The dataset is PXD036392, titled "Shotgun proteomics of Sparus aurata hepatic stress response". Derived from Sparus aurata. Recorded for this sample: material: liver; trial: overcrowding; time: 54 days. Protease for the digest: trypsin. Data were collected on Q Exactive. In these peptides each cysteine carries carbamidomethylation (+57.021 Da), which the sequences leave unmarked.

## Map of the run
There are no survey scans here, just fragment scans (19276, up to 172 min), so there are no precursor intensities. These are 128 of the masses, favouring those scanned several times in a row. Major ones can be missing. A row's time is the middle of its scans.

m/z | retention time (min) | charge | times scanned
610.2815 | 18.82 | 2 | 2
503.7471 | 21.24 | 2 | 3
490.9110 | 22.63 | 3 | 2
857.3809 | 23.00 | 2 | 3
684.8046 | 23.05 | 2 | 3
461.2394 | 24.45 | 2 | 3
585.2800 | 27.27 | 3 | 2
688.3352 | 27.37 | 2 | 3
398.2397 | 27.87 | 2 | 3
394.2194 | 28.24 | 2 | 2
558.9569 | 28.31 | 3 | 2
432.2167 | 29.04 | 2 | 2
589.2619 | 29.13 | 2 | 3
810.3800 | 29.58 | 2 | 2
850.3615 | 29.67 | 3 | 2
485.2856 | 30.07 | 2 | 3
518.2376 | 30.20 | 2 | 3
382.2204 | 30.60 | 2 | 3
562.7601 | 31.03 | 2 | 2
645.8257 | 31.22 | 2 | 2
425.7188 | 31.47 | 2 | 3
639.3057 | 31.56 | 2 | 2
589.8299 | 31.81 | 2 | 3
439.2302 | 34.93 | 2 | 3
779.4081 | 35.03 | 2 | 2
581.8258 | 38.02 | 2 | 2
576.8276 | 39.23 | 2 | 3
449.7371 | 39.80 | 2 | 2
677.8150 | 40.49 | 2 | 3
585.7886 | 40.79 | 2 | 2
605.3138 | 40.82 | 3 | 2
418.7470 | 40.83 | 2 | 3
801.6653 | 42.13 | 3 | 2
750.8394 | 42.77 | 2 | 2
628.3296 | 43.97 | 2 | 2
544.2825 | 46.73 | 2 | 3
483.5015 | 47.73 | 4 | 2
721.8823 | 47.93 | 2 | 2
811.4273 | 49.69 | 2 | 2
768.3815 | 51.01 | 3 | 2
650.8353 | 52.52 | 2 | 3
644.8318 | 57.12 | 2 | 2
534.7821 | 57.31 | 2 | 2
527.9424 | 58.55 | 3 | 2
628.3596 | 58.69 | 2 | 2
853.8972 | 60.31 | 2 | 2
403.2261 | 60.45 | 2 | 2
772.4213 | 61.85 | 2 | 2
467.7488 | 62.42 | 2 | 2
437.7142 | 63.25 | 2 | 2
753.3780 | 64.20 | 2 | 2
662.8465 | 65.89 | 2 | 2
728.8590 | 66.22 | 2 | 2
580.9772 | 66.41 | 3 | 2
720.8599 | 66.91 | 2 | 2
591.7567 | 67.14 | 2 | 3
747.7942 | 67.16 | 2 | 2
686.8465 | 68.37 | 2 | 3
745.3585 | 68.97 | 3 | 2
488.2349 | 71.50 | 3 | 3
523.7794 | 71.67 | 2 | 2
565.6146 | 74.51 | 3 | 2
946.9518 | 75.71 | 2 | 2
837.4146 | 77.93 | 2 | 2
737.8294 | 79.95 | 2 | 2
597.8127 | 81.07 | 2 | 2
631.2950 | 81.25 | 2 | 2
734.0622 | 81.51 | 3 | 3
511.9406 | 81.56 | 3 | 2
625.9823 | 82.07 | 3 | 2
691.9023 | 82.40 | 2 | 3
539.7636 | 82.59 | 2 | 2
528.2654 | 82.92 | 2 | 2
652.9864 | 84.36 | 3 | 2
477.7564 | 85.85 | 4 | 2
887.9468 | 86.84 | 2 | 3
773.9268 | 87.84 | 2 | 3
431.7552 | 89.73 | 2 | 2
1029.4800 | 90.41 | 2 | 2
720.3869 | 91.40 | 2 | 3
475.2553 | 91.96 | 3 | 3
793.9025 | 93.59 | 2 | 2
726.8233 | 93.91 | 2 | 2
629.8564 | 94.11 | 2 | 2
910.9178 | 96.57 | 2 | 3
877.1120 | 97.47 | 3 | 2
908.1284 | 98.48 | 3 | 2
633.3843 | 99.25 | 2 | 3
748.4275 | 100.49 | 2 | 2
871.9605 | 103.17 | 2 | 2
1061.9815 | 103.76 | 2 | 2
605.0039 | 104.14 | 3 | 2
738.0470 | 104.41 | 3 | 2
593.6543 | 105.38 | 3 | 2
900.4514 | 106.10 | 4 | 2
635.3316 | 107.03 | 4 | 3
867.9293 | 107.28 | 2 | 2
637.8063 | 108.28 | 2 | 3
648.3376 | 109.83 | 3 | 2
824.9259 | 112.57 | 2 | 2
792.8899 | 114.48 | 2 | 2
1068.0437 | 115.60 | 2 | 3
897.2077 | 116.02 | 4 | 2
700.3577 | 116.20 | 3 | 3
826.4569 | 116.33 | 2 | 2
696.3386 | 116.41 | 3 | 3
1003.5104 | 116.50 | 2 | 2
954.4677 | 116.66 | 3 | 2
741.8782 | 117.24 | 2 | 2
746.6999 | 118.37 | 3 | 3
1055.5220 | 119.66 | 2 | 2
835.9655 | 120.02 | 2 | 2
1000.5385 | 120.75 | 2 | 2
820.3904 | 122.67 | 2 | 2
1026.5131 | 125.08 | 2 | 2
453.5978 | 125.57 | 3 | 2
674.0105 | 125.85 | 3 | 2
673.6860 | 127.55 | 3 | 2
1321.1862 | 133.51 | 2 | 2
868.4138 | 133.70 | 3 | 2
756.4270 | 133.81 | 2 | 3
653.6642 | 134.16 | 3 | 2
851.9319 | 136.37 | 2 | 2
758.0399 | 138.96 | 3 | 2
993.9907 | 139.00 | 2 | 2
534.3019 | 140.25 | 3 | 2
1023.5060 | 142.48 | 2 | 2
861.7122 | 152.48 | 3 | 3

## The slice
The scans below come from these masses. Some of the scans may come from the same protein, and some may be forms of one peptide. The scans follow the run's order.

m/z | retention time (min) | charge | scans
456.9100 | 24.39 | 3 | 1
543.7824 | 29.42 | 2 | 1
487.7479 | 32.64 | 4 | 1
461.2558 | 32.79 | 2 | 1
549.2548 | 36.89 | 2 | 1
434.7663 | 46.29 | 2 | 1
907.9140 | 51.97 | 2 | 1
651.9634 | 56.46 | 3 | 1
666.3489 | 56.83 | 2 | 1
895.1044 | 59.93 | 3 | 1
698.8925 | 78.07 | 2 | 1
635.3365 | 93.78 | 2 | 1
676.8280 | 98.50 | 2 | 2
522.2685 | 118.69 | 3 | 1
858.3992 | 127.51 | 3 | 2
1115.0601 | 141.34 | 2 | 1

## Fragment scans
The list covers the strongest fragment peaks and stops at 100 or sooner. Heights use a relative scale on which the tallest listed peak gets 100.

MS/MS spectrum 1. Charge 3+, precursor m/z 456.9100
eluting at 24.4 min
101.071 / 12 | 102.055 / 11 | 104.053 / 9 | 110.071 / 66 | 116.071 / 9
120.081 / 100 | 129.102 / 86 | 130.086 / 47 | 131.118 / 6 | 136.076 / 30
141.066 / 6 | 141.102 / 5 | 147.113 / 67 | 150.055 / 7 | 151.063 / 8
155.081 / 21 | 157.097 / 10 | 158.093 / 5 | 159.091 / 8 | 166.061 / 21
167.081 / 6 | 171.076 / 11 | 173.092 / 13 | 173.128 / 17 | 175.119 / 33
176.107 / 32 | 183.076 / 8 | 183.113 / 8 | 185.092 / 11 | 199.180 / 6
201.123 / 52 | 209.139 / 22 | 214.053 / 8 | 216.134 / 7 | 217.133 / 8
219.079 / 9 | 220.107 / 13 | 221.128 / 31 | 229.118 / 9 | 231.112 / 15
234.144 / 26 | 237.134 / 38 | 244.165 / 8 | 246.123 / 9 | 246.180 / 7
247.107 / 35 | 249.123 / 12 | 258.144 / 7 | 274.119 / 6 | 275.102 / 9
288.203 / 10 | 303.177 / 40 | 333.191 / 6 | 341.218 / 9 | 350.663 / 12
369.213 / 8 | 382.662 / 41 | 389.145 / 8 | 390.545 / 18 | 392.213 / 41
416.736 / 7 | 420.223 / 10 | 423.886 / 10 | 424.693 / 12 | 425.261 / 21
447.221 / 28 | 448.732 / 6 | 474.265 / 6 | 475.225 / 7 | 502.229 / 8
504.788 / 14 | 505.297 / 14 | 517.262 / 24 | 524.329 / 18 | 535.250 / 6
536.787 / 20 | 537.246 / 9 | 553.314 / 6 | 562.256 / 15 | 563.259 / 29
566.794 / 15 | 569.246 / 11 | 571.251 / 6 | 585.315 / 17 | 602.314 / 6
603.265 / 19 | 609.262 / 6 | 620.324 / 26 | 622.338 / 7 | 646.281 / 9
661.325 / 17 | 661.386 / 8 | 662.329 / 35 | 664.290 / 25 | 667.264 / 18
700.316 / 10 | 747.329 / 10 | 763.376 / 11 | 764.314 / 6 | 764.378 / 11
Fragment annotation: y1 = 175.119 | y2 = 288.203 | y3 = 425.261 | y4 = 524.329 | y5 = 661.386 | y9++ = 517.262 | y10++ = 566.794 | y11+++ = 423.886 | b2 = 237.134 | y1-NH3 = 158.093 | a2 = 209.139 | imm. E = 102.055 | imm. H = 110.071
Rank 1: VHVGGEEHVHLR
Chance of being right: 0.90
Competing matches: none
Source protein: Cystatin-B (LOC115570104, A0A671WCN9)

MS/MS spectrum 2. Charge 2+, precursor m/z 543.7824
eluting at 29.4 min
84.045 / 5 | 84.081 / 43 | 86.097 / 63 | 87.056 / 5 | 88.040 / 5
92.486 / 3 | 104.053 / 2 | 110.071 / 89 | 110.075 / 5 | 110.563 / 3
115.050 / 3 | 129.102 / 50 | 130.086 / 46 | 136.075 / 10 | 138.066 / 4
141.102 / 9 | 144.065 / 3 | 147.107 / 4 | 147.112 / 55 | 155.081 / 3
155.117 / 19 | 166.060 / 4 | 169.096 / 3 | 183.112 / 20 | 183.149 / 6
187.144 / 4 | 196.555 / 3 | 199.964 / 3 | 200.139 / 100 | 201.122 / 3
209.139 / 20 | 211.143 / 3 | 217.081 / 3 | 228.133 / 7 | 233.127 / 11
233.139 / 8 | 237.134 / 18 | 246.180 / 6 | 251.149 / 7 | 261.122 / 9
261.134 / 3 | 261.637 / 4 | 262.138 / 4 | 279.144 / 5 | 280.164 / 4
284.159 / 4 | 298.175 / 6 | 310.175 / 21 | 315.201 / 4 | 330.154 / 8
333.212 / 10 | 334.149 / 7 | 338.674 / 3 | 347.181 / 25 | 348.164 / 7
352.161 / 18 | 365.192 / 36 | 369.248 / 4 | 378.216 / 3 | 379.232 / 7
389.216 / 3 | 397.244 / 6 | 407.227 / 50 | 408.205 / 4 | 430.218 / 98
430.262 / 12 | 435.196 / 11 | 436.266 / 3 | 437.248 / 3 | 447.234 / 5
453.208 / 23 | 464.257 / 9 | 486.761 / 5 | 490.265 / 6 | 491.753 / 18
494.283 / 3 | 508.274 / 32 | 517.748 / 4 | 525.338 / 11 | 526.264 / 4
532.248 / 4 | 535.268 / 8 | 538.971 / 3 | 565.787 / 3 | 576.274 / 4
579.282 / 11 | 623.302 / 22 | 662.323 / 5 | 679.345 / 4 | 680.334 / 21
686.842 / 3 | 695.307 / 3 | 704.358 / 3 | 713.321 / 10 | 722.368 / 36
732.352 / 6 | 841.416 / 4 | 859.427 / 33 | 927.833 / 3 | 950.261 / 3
Fragment annotation: y1 = 147.112 | y2 = 310.175 | y3 = 407.227 | y4 = 508.274 | y5 = 623.302 | y6 = 722.368 | y7 = 859.427 | y7++ = 430.218 | y8++ = 486.761 | b2 = 228.133 | b3 = 365.192 | b4 = 464.257 | b5 = 579.282 | b6 = 680.334 | y1-H2O = 129.102 | y1-NH3 = 130.086 | y3-H2O = 389.216 | y4-H2O = 490.265 | y6-H2O = 704.358 | y7-H2O = 841.416 | b3-H2O = 347.181 | b3-NH3 = 348.164 | b4-NH3 = 447.234 | b6-H2O = 662.323 | a1 = 87.056 | a2 = 200.139 | a4 = 436.266 | precursor-NH3++ = 535.268 | HV-CO internal = 209.139 | DT internal = 217.081 | PY-CO internal = 233.127 | HV internal = 237.134 | IH internal = 251.149 | PY internal = 261.122 | HVD internal = 352.161 | HVDT internal = 453.208 | imm. K-NH3 = 84.081 | imm. L/I = 86.097 | imm. D = 88.040 | imm. H = 110.071 | imm. Y = 136.075
Rank 1: NIHVDTPYK
Chance of being right: 0.99
Competing matches: none
Source protein: Dolichyl-diphosphooligosaccharide--protein glycosyltransferase subunit 1 (RPN1, A0A671VF76)

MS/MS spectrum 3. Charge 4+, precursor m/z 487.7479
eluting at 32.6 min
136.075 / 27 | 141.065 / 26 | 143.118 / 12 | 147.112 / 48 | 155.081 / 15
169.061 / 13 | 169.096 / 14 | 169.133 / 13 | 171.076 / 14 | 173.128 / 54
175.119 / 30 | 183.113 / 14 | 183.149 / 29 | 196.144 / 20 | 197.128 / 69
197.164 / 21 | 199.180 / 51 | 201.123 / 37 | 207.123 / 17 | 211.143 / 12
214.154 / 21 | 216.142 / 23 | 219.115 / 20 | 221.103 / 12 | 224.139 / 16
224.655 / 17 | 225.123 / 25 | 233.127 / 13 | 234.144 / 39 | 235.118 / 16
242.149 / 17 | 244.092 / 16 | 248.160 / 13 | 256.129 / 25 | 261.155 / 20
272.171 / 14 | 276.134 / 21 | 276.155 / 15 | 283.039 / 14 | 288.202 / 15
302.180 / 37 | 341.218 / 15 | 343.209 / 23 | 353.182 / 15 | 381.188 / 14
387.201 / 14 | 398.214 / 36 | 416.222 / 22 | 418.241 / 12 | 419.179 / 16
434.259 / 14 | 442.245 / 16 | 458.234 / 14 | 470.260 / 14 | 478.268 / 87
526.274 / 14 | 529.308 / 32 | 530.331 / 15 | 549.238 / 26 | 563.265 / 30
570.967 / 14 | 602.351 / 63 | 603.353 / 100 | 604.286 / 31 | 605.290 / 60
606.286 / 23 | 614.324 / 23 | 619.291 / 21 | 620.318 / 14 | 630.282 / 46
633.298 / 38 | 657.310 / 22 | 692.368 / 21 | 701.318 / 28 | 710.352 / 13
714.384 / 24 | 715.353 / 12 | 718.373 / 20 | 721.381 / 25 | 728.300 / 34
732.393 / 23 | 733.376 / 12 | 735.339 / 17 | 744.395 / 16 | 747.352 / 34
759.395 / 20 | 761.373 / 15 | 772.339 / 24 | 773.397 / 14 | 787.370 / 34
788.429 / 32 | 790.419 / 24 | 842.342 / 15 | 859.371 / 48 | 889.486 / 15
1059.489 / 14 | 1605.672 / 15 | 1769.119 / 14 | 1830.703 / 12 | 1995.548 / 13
Fragment annotation: y1 = 147.112 | y2 = 261.155 | y3 = 398.214 | y4 = 526.274 | y5 = 657.310 | y6 = 772.339 | y7 = 859.371 | y9 = 1059.489 | y13++ = 701.318 | b8 = 790.419 | b9 = 889.486 | y3-NH3 = 381.188 | y7-NH3 = 842.342 | b8-NH3 = 773.397 | b8-NH3++ = 387.201
Rank 1: KLPHAGGEVSLSDMQHNK
Chance of being right: 0.99
Competing matches: none
Source protein: Cystatin-B (LOC115570104, A0A671WCN9)

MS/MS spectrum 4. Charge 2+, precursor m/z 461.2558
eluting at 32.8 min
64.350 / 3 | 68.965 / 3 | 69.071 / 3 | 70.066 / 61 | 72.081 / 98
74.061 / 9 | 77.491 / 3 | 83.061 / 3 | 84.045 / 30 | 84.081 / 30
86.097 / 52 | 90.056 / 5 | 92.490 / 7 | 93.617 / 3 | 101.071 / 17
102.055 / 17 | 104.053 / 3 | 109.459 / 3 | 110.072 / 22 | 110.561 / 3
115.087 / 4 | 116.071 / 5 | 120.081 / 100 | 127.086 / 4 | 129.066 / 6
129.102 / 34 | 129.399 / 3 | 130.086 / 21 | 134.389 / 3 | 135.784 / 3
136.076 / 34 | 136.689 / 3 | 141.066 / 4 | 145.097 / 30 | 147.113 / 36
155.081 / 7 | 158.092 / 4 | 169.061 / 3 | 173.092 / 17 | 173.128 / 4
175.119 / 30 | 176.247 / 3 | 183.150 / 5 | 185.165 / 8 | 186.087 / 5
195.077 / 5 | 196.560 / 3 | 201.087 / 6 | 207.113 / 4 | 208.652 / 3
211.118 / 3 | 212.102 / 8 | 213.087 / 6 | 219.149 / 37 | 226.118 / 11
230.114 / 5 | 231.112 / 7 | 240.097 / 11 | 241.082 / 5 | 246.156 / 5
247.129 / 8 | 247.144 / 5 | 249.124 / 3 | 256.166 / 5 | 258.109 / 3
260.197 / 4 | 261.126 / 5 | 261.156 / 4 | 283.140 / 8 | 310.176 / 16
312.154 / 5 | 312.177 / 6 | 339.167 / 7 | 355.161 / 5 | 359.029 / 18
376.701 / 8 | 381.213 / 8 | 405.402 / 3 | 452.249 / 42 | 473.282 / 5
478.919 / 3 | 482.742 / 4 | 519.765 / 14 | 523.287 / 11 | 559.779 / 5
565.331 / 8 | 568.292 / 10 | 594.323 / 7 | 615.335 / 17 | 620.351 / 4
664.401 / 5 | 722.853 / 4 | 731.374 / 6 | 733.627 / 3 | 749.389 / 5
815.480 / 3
Fragment annotation: y1 = 147.113 | y2 = 310.176 | y3 = 381.213 | y4 = 452.249 | y5 = 565.331 | y6 = 664.401 | b2 = 258.109 | y1-H2O = 129.102 | y1-NH3 = 130.086 | b2-H2O = 240.097 | b2-NH3 = 241.082 | b3-H2O = 339.167 | b5-H2O = 523.287 | b6-H2O = 594.323 | a1 = 101.071 | a2 = 230.114 | IAA internal = 256.166 | imm. V = 72.081 | imm. E-H2O = 84.045 | imm. K-NH3 = 84.081 | imm. L/I = 86.097 | imm. E = 102.055 | imm. Y = 136.076
Rank 1: QEVIAAYK
Chance of being right: 0.99
Competing matches: none
Source protein: Annexin (ANXA6, A0A671U8B3)

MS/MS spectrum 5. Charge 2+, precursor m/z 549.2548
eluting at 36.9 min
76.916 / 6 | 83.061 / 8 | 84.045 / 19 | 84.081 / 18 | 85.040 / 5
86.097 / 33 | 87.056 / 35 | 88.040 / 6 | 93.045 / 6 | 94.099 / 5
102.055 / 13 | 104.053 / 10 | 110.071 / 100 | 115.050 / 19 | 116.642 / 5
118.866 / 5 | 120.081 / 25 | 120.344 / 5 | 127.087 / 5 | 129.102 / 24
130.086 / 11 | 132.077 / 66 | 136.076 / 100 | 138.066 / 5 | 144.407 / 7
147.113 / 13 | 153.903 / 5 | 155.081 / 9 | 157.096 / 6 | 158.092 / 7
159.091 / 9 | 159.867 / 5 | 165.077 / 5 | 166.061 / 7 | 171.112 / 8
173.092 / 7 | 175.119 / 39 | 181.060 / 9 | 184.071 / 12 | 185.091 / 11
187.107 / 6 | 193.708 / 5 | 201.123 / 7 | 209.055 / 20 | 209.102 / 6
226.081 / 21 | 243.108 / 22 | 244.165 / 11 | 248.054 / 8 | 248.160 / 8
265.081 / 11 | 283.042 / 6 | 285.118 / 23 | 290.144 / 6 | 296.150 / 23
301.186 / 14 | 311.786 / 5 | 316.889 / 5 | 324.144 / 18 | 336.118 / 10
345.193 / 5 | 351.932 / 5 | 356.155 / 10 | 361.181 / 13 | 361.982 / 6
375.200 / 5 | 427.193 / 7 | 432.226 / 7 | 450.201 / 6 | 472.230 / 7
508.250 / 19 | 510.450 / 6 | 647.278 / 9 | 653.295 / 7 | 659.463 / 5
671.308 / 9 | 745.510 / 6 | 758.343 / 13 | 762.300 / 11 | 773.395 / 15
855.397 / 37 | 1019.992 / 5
Fragment annotation: y1 = 175.119 | y2 = 290.144 | y3 = 361.181 | y4 = 508.250 | y5 = 671.308 | y6 = 758.343 | y7 = 855.397 | b2 = 243.108 | b4 = 427.193 | y1-NH3 = 158.092 | b2-NH3 = 226.081 | a1 = 87.056 | imm. Q-NH3 = 84.045 | imm. D = 88.040 | imm. F = 120.081 | imm. Y = 136.076
Rank 1: NQPSYFADR
Chance of being right: 0.99
Competing matches: none
Source protein: Annexin (ANXA6, A0A671U8B3)
Further peaks fit a co-eluting peptide: DGYDGYAAHE, charge 2, m/z 549.21; its peaks: y2 = 285.118 | b3 = 336.118 | y3 = 356.155 | y6 = 647.278 | y7 = 762.300

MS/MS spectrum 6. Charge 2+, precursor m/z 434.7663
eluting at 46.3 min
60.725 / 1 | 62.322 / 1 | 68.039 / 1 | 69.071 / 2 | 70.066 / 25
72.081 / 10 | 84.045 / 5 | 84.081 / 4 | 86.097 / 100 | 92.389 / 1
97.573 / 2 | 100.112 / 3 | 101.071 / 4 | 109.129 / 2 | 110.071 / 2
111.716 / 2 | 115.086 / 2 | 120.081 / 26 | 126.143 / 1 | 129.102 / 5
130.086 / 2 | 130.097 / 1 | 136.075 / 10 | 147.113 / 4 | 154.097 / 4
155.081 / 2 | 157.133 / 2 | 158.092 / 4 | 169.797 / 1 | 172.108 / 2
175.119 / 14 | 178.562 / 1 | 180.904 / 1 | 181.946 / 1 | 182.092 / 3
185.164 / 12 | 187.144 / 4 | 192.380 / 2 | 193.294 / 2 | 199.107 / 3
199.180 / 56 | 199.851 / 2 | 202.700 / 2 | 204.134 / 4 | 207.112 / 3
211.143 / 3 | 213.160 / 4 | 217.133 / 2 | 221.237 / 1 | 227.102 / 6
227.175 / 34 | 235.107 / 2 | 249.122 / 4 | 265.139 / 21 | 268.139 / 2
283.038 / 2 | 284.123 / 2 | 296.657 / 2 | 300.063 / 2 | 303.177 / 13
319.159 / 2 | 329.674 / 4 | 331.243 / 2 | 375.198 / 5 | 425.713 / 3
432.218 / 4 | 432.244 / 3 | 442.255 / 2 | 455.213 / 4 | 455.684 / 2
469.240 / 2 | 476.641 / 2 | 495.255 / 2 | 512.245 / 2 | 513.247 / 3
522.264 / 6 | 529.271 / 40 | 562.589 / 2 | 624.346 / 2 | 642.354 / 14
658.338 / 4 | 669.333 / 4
Fragment annotation: y1 = 175.119 | y3 = 303.177 | y4 = 432.218 | y5 = 529.271 | y5++ = 265.139 | y6 = 642.354 | b2 = 227.175 | y1-NH3 = 158.092 | y5-NH3 = 512.245 | y6-H2O = 624.346 | a2 = 199.180 | PE-CO internal = 199.107 | LP internal = 211.143 | PE internal = 227.102 | PEG internal = 284.123 | imm. P = 70.066 | imm. E-H2O = 84.045 | imm. L/I = 86.097
Rank 1: IILPEGAR
Chance of being right: 0.98
Competing matches: none
Source protein: Dolichyl-diphosphooligosaccharide--protein glycosyltransferase subunit 1 (RPN1, A0A671VF76)

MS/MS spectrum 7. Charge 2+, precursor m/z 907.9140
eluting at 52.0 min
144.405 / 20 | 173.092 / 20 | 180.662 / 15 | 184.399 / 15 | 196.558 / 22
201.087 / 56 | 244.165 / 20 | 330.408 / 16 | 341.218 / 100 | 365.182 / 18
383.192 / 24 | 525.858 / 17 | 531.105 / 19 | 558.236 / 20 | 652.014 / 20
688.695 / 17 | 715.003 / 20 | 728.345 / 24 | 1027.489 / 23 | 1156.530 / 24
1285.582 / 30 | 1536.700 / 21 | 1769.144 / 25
Fragment annotation: y2 = 244.165 | y3 = 341.218 | y6 = 728.345 | y9 = 1027.489 | y10 = 1156.530 | y11 = 1285.582 | b2 = 201.087 | b4-H2O = 383.192 | a2 = 173.092
Rank 1: EAVTEEEEAVEEEPPK
Chance of being right: 0.90
Competing matches: none
Source protein: Nucleolar protein 58 (NOP58, A0A671Z2K8)

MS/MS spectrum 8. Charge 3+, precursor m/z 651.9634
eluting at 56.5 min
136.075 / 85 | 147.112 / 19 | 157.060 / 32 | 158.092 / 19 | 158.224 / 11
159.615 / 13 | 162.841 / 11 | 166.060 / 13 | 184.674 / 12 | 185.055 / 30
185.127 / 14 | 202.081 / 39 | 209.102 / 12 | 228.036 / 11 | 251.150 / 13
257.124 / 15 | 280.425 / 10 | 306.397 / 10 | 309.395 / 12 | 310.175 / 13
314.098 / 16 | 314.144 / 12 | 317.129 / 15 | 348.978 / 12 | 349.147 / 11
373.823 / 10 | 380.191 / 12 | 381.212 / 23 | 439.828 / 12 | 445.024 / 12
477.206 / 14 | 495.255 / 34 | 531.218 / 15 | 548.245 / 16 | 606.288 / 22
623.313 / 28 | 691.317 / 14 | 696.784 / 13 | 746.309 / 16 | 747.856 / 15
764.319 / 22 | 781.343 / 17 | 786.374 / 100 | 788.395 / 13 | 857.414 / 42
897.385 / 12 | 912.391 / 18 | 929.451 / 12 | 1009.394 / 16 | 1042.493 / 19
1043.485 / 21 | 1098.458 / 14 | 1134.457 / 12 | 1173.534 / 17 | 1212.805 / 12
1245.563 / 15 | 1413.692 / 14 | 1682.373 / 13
Fragment annotation: y1 = 147.112 | y2 = 310.175 | y3 = 381.212 | y4 = 495.255 | y5 = 623.313 | y6 = 786.374 | y7 = 857.414 | y9 = 1042.493 | y10 = 1173.534 | y12++ = 691.317 | y13++ = 747.856 | b2 = 202.081 | b7 = 781.343 | b8 = 912.391 | y5-NH3 = 606.288 | b2-NH3 = 185.055 | b3-NH3 = 314.098 | b7-NH3 = 764.319 | b9-NH3 = 1009.394 | HA internal = 209.102 | IH internal = 251.150 | NAA internal = 257.124 | QNA internal = 314.144 | AMN internal = 317.129 | NAY internal = 349.147 | EIH internal = 380.191 | AYQN internal = 477.206 | imm. Y = 136.075
Rank 1: SNEEIHAMNAAYQNAYK
Chance of being right: 0.99
Competing matches: none
Source protein: Annexin (ANXA6, A0A671U8B3)

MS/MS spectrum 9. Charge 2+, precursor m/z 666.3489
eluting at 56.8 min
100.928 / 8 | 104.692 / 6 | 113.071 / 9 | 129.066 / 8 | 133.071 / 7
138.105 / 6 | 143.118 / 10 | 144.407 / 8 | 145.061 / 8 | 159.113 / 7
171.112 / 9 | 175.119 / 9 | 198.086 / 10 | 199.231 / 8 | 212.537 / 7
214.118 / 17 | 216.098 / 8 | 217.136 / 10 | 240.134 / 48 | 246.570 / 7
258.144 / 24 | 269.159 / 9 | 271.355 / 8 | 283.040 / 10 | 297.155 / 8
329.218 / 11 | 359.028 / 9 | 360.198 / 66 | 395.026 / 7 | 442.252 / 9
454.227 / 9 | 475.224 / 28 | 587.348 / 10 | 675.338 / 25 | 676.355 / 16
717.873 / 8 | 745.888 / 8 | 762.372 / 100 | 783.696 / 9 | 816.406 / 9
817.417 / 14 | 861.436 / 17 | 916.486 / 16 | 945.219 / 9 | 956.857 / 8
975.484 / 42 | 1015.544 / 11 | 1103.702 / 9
Fragment annotation: y1 = 175.119 | y3 = 360.198 | y4 = 475.224 | y6 = 675.338 | y7 = 762.372 | y8 = 861.436 | y9 = 975.484 | b2 = 145.061 | b3 = 258.144 | b3-H2O = 240.134 | b5-NH3 = 454.227 | VN internal = 214.118
Rank 1: GSIVNVSSIN[Deamidated]GQR
Chance of being right: 0.99
Competing matches: none
Source protein: Zgc:101858 (zgc:101858, A0A671XMP5)

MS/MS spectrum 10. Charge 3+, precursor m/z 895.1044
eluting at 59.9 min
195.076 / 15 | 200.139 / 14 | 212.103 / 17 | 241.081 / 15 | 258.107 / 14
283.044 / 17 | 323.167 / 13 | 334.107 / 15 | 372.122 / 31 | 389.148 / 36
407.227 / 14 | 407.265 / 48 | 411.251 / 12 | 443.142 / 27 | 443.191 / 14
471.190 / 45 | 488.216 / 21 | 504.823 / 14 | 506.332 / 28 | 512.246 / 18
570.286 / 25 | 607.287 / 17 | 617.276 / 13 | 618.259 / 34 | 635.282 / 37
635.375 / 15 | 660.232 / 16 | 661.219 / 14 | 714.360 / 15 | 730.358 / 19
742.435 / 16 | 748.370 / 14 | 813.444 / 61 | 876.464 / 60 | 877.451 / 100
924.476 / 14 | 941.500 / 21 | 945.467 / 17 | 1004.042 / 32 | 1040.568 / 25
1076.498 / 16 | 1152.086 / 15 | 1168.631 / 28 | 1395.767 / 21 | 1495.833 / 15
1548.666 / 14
Fragment annotation: y7 = 813.444 | y7++ = 407.227 | y8 = 941.500 | y9 = 1040.568 | y10 = 1168.631 | y12 = 1395.767 | b2 = 258.107 | y8-NH3 = 924.476 | b2-NH3 = 241.081 | b4-NH3 = 443.142 | b6-H2O = 660.232 | b6-NH3 = 661.219 | SDM internal = 334.107 | PSNNV internal = 512.246 | PTENK internal = 570.286
Rank 1: QESDMSPSNNVVNIQVQPTENKPK
Chance of being right: 0.90
Competing matches: none
Source protein: small monomeric GTPase (RAB11A, A0A671X3Q1)

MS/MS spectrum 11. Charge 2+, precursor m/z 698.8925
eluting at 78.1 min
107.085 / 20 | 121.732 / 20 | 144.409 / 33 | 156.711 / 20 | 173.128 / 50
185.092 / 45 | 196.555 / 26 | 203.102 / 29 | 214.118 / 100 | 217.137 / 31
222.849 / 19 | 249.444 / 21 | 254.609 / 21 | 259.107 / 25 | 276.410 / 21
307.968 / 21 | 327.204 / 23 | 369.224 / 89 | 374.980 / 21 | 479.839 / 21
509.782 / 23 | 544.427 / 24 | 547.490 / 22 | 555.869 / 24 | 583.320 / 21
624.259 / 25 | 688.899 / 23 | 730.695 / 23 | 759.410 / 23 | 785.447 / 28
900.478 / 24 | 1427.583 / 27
Fragment annotation: y7 = 785.447 | y8 = 900.478 | b2 = 214.118 | b3 = 327.204
Rank 1: VNIAVDLITSSHK
Chance of being right: 0.90
Competing matches: none
Source protein: Fatty acid synthase (FASN, A0A671VHI6)

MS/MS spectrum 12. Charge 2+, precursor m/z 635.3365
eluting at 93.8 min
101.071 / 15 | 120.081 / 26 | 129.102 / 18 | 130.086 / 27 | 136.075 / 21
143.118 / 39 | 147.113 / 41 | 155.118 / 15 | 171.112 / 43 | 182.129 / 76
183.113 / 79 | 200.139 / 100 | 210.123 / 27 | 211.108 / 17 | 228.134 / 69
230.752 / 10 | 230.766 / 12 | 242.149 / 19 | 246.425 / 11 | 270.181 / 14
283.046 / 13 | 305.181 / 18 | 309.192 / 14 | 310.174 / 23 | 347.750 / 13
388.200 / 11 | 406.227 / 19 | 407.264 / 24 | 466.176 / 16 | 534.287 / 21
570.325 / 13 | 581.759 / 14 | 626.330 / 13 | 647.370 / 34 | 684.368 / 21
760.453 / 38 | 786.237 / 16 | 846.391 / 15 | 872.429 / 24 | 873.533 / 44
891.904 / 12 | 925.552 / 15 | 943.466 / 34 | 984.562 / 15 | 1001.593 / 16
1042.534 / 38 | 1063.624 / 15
Fragment annotation: y1 = 147.113 | y3 = 407.264 | y4 = 570.325 | y5 = 684.368 | y7 = 872.429 | y8 = 943.466 | y9 = 1042.534 | b2 = 228.134 | y1-H2O = 129.102 | y1-NH3 = 130.086 | b2-H2O = 210.123 | b2-NH3 = 211.108 | b3-H2O = 309.192 | b3-NH3 = 310.174 | a1 = 101.071 | a2 = 200.139 | precursor-H2O++ = 626.330 | GMNY internal = 466.176 | imm. F = 120.081 | imm. Y = 136.075
Rank 1: QVVAGMNYFIK
Chance of being right: 0.99
Competing matches: none
Source protein: Cystatin-B (LOC115570104, A0A671WCN9)
Further peaks fit a co-eluting peptide: AVVQLLLQTSAK, charge 2, m/z 635.89; its peaks: b2 = 171.112 | b3 = 270.181 | y3 = 305.181 | y4 = 406.227 | y5 = 534.287 | y6 = 647.370 | y7 = 760.453 | y8 = 873.533 | y9 = 1001.593

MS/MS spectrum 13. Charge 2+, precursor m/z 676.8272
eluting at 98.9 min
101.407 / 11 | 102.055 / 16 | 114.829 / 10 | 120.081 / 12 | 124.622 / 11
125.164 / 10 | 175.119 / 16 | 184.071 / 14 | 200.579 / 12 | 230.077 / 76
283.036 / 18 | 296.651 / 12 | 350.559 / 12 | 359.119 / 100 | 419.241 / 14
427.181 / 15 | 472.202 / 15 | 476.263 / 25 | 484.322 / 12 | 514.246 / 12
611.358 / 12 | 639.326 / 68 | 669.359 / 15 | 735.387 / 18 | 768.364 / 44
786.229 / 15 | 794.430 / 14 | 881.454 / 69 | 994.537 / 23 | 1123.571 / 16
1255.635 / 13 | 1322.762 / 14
Fragment annotation: y1 = 175.119 | y3 = 419.241 | y4 = 476.263 | y5 = 639.326 | y6 = 768.364 | y7 = 881.454 | y8 = 994.537 | y9 = 1123.571 | b2 = 230.077 | b3 = 359.119 | b4 = 472.202 | imm. E = 102.055 | imm. F = 120.081
Rank 1: NDEIIEYGPFR
Chance of being right: 0.99
Competing matches: none
Source protein: Dolichyl-diphosphooligosaccharide--protein glycosyltransferase subunit 1 (RPN1, A0A671VF76)

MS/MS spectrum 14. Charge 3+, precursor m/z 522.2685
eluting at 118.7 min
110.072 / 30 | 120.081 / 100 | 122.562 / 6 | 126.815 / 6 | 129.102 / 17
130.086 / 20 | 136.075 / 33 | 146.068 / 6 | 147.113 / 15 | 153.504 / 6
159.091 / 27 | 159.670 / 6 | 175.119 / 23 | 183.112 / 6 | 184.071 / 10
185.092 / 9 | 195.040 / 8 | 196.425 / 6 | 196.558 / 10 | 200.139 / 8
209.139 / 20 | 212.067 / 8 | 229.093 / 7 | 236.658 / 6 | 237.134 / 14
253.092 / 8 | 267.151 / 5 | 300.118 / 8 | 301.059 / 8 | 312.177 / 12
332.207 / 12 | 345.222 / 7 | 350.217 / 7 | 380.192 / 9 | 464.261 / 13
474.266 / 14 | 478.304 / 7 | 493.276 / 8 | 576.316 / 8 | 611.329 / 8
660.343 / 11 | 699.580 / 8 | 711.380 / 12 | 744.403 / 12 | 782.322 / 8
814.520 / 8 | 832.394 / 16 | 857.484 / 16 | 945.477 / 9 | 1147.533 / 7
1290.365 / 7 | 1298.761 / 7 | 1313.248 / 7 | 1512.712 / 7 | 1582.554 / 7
Fragment annotation: y1 = 147.113 | y3++ = 183.112 | y4 = 478.304 | y6 = 744.403 | y7 = 857.484 | y9++ = 576.316 | b2 = 229.093 | y1-H2O = 129.102 | y1-NH3 = 130.086 | y12-NH3++ = 660.343 | b2-NH3 = 212.067 | LEH internal = 380.192 | LEHL internal = 493.276 | imm. H = 110.072 | imm. F = 120.081
Rank 1: NNGAGFFLEHLAFK
Chance of being right: 0.99
Competing matches: none
Source protein: Mitochondrial-processing peptidase subunit beta (UQCRC1, A0A671VLZ9)

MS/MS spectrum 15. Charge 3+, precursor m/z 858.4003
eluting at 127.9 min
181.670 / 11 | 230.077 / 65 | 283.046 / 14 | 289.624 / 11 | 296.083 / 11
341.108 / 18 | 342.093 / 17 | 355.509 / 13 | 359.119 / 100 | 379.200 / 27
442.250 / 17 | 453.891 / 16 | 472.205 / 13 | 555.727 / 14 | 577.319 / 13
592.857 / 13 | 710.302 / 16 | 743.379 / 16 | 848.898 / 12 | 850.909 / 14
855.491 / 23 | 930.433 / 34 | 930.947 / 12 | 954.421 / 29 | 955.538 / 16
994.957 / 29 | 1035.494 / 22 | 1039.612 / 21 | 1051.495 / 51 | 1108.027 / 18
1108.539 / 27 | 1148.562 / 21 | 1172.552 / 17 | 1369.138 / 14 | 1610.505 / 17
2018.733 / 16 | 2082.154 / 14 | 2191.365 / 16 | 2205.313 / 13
Relative to scan 13, this peptide measures about 1220.54 Da heavier. Shared peaks include scan 13's b2, b3 and b4.
Fragment annotation: y3 = 379.200 | y6 = 710.302 | y8 = 954.421 | y15++ = 848.898 | y16++ = 930.433 | y17++ = 994.957 | y18++ = 1051.495 | y19++ = 1108.027 | y20++ = 1172.552 | b2 = 230.077 | b3 = 359.119 | b4 = 472.205 | b3-H2O = 341.108 | b3-NH3 = 342.093
Rank 1: NDEIIEYGPFRDVAPFSEDTMK
Chance of being right: 0.90
Competing matches: none
Source protein: Dolichyl-diphosphooligosaccharide--protein glycosyltransferase subunit 1 (RPN1, A0A671VF76)

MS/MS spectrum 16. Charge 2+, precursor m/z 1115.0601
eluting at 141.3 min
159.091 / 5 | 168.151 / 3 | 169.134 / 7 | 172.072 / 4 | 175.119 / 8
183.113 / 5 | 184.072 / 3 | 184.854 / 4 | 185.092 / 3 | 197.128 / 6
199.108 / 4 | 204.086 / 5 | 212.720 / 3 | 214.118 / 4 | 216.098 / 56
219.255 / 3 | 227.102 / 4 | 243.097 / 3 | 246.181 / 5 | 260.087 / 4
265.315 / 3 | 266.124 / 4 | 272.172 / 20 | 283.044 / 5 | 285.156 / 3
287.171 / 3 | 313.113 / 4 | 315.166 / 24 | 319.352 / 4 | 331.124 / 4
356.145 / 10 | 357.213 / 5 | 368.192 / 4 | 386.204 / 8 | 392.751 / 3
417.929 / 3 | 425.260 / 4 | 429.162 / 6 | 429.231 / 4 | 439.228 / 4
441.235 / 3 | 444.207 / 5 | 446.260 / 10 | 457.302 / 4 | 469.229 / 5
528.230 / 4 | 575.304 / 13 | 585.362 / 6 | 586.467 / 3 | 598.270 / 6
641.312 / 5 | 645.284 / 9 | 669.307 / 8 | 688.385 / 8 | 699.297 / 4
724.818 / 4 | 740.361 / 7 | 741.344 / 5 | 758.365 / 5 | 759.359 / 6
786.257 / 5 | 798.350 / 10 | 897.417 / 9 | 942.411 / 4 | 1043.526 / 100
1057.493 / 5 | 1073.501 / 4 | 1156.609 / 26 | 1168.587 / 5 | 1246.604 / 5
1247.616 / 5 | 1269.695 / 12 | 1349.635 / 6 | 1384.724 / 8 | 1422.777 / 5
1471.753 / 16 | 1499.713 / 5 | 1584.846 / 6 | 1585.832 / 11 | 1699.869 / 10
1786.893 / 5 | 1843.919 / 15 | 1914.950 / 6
Fragment annotation: y2 = 246.181 | y4 = 446.260 | y5 = 575.304 | y6 = 688.385 | y9 = 1043.526 | y10 = 1156.609 | y11 = 1269.695 | y12 = 1384.724 | y13 = 1471.753 | y14 = 1584.846 | y15 = 1699.869 | y16 = 1786.893 | y17 = 1843.919 | y18 = 1914.950 | b2 = 216.098 | b3 = 315.166 | b4 = 386.204 | b7 = 645.284 | b8 = 758.365 | b11 = 1073.501 | y3-H2O = 357.213 | y4-NH3 = 429.231 | b4-H2O = 368.192 | b8-H2O = 740.361 | b8-NH3 = 741.344 | b10-H2O = 942.411 | b12-H2O = 1168.587 | a3 = 287.171 | PE-CO internal = 199.108 | NV internal = 214.118 | PE internal = 227.102 | GSD internal = 260.087 | NVA internal = 285.156 | AGSD internal = 331.124 | PEE internal = 356.145 | LPEE internal = 469.229 | PEEIE internal = 598.270 | PEEIEA internal = 669.307
Rank 1: TNVAGSDLSDLLPEEIEAEVK
Chance of being right: 0.99
Competing matches: none
Source protein: Nucleolar protein 58 (NOP58, A0A671Z2K8)

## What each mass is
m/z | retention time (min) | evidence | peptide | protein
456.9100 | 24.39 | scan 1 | VHVGGEEHVHLR | Cystatin-B (A0A671WCN9)
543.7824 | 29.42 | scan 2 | NIHVDTPYK | RPN1
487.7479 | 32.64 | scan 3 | KLPHAGGEVSLSDMQHNK | Cystatin-B (A0A671WCN9)
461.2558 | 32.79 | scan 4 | QEVIAAYK | ANXA6
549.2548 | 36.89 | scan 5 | NQPSYFADR | ANXA6
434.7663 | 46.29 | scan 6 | IILPEGAR | RPN1
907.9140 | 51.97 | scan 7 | EAVTEEEEAVEEEPPK | NOP58
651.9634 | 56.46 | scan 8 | SNEEIHAMNAAYQNAYK | ANXA6
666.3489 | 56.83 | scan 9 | GSIVNVSSIN[Deamidated]GQR | Zgc:101858 (A0A671XMP5)
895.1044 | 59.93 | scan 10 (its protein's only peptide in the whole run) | QESDMSPSNNVVNIQVQPTENKPK | RAB11A (rests on one peptide)
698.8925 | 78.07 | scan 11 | VNIAVDLITSSHK | FASN
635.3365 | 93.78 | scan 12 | QVVAGMNYFIK | Cystatin-B (A0A671WCN9)
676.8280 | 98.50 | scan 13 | NDEIIEYGPFR | RPN1
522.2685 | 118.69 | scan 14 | NNGAGFFLEHLAFK | UQCRC1
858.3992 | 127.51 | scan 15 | NDEIIEYGPFRDVAPFSEDTMK | RPN1
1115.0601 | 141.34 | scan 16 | TNVAGSDLSDLLPEEIEAEVK | NOP58

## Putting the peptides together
- Scans 1, 3 and 12: 3 peptides of Cystatin-B (LOC115570104, A0A671WCN9). These scans cover residues 48-70 and 74-91 of its 100 residues.
- Scans 2, 6, 13 and 15: 4 peptides of Dolichyl-diphosphooligosaccharide--protein glycosyltransferase subunit 1 (RPN1, A0A671VF76). These scans cover residues 191-212 and 369-385 of its 604 residues.
- Scans 4, 5 and 8: 3 peptides of Annexin (ANXA6, A0A671U8B3). These scans cover residues 54-61, 452-468 and 579-587 of its 679 residues.
- Scans 7 and 16: 2 peptides of Nucleolar protein 58 (NOP58, A0A671Z2K8). These scans cover residues 216-236 and 475-490 of its 539 residues.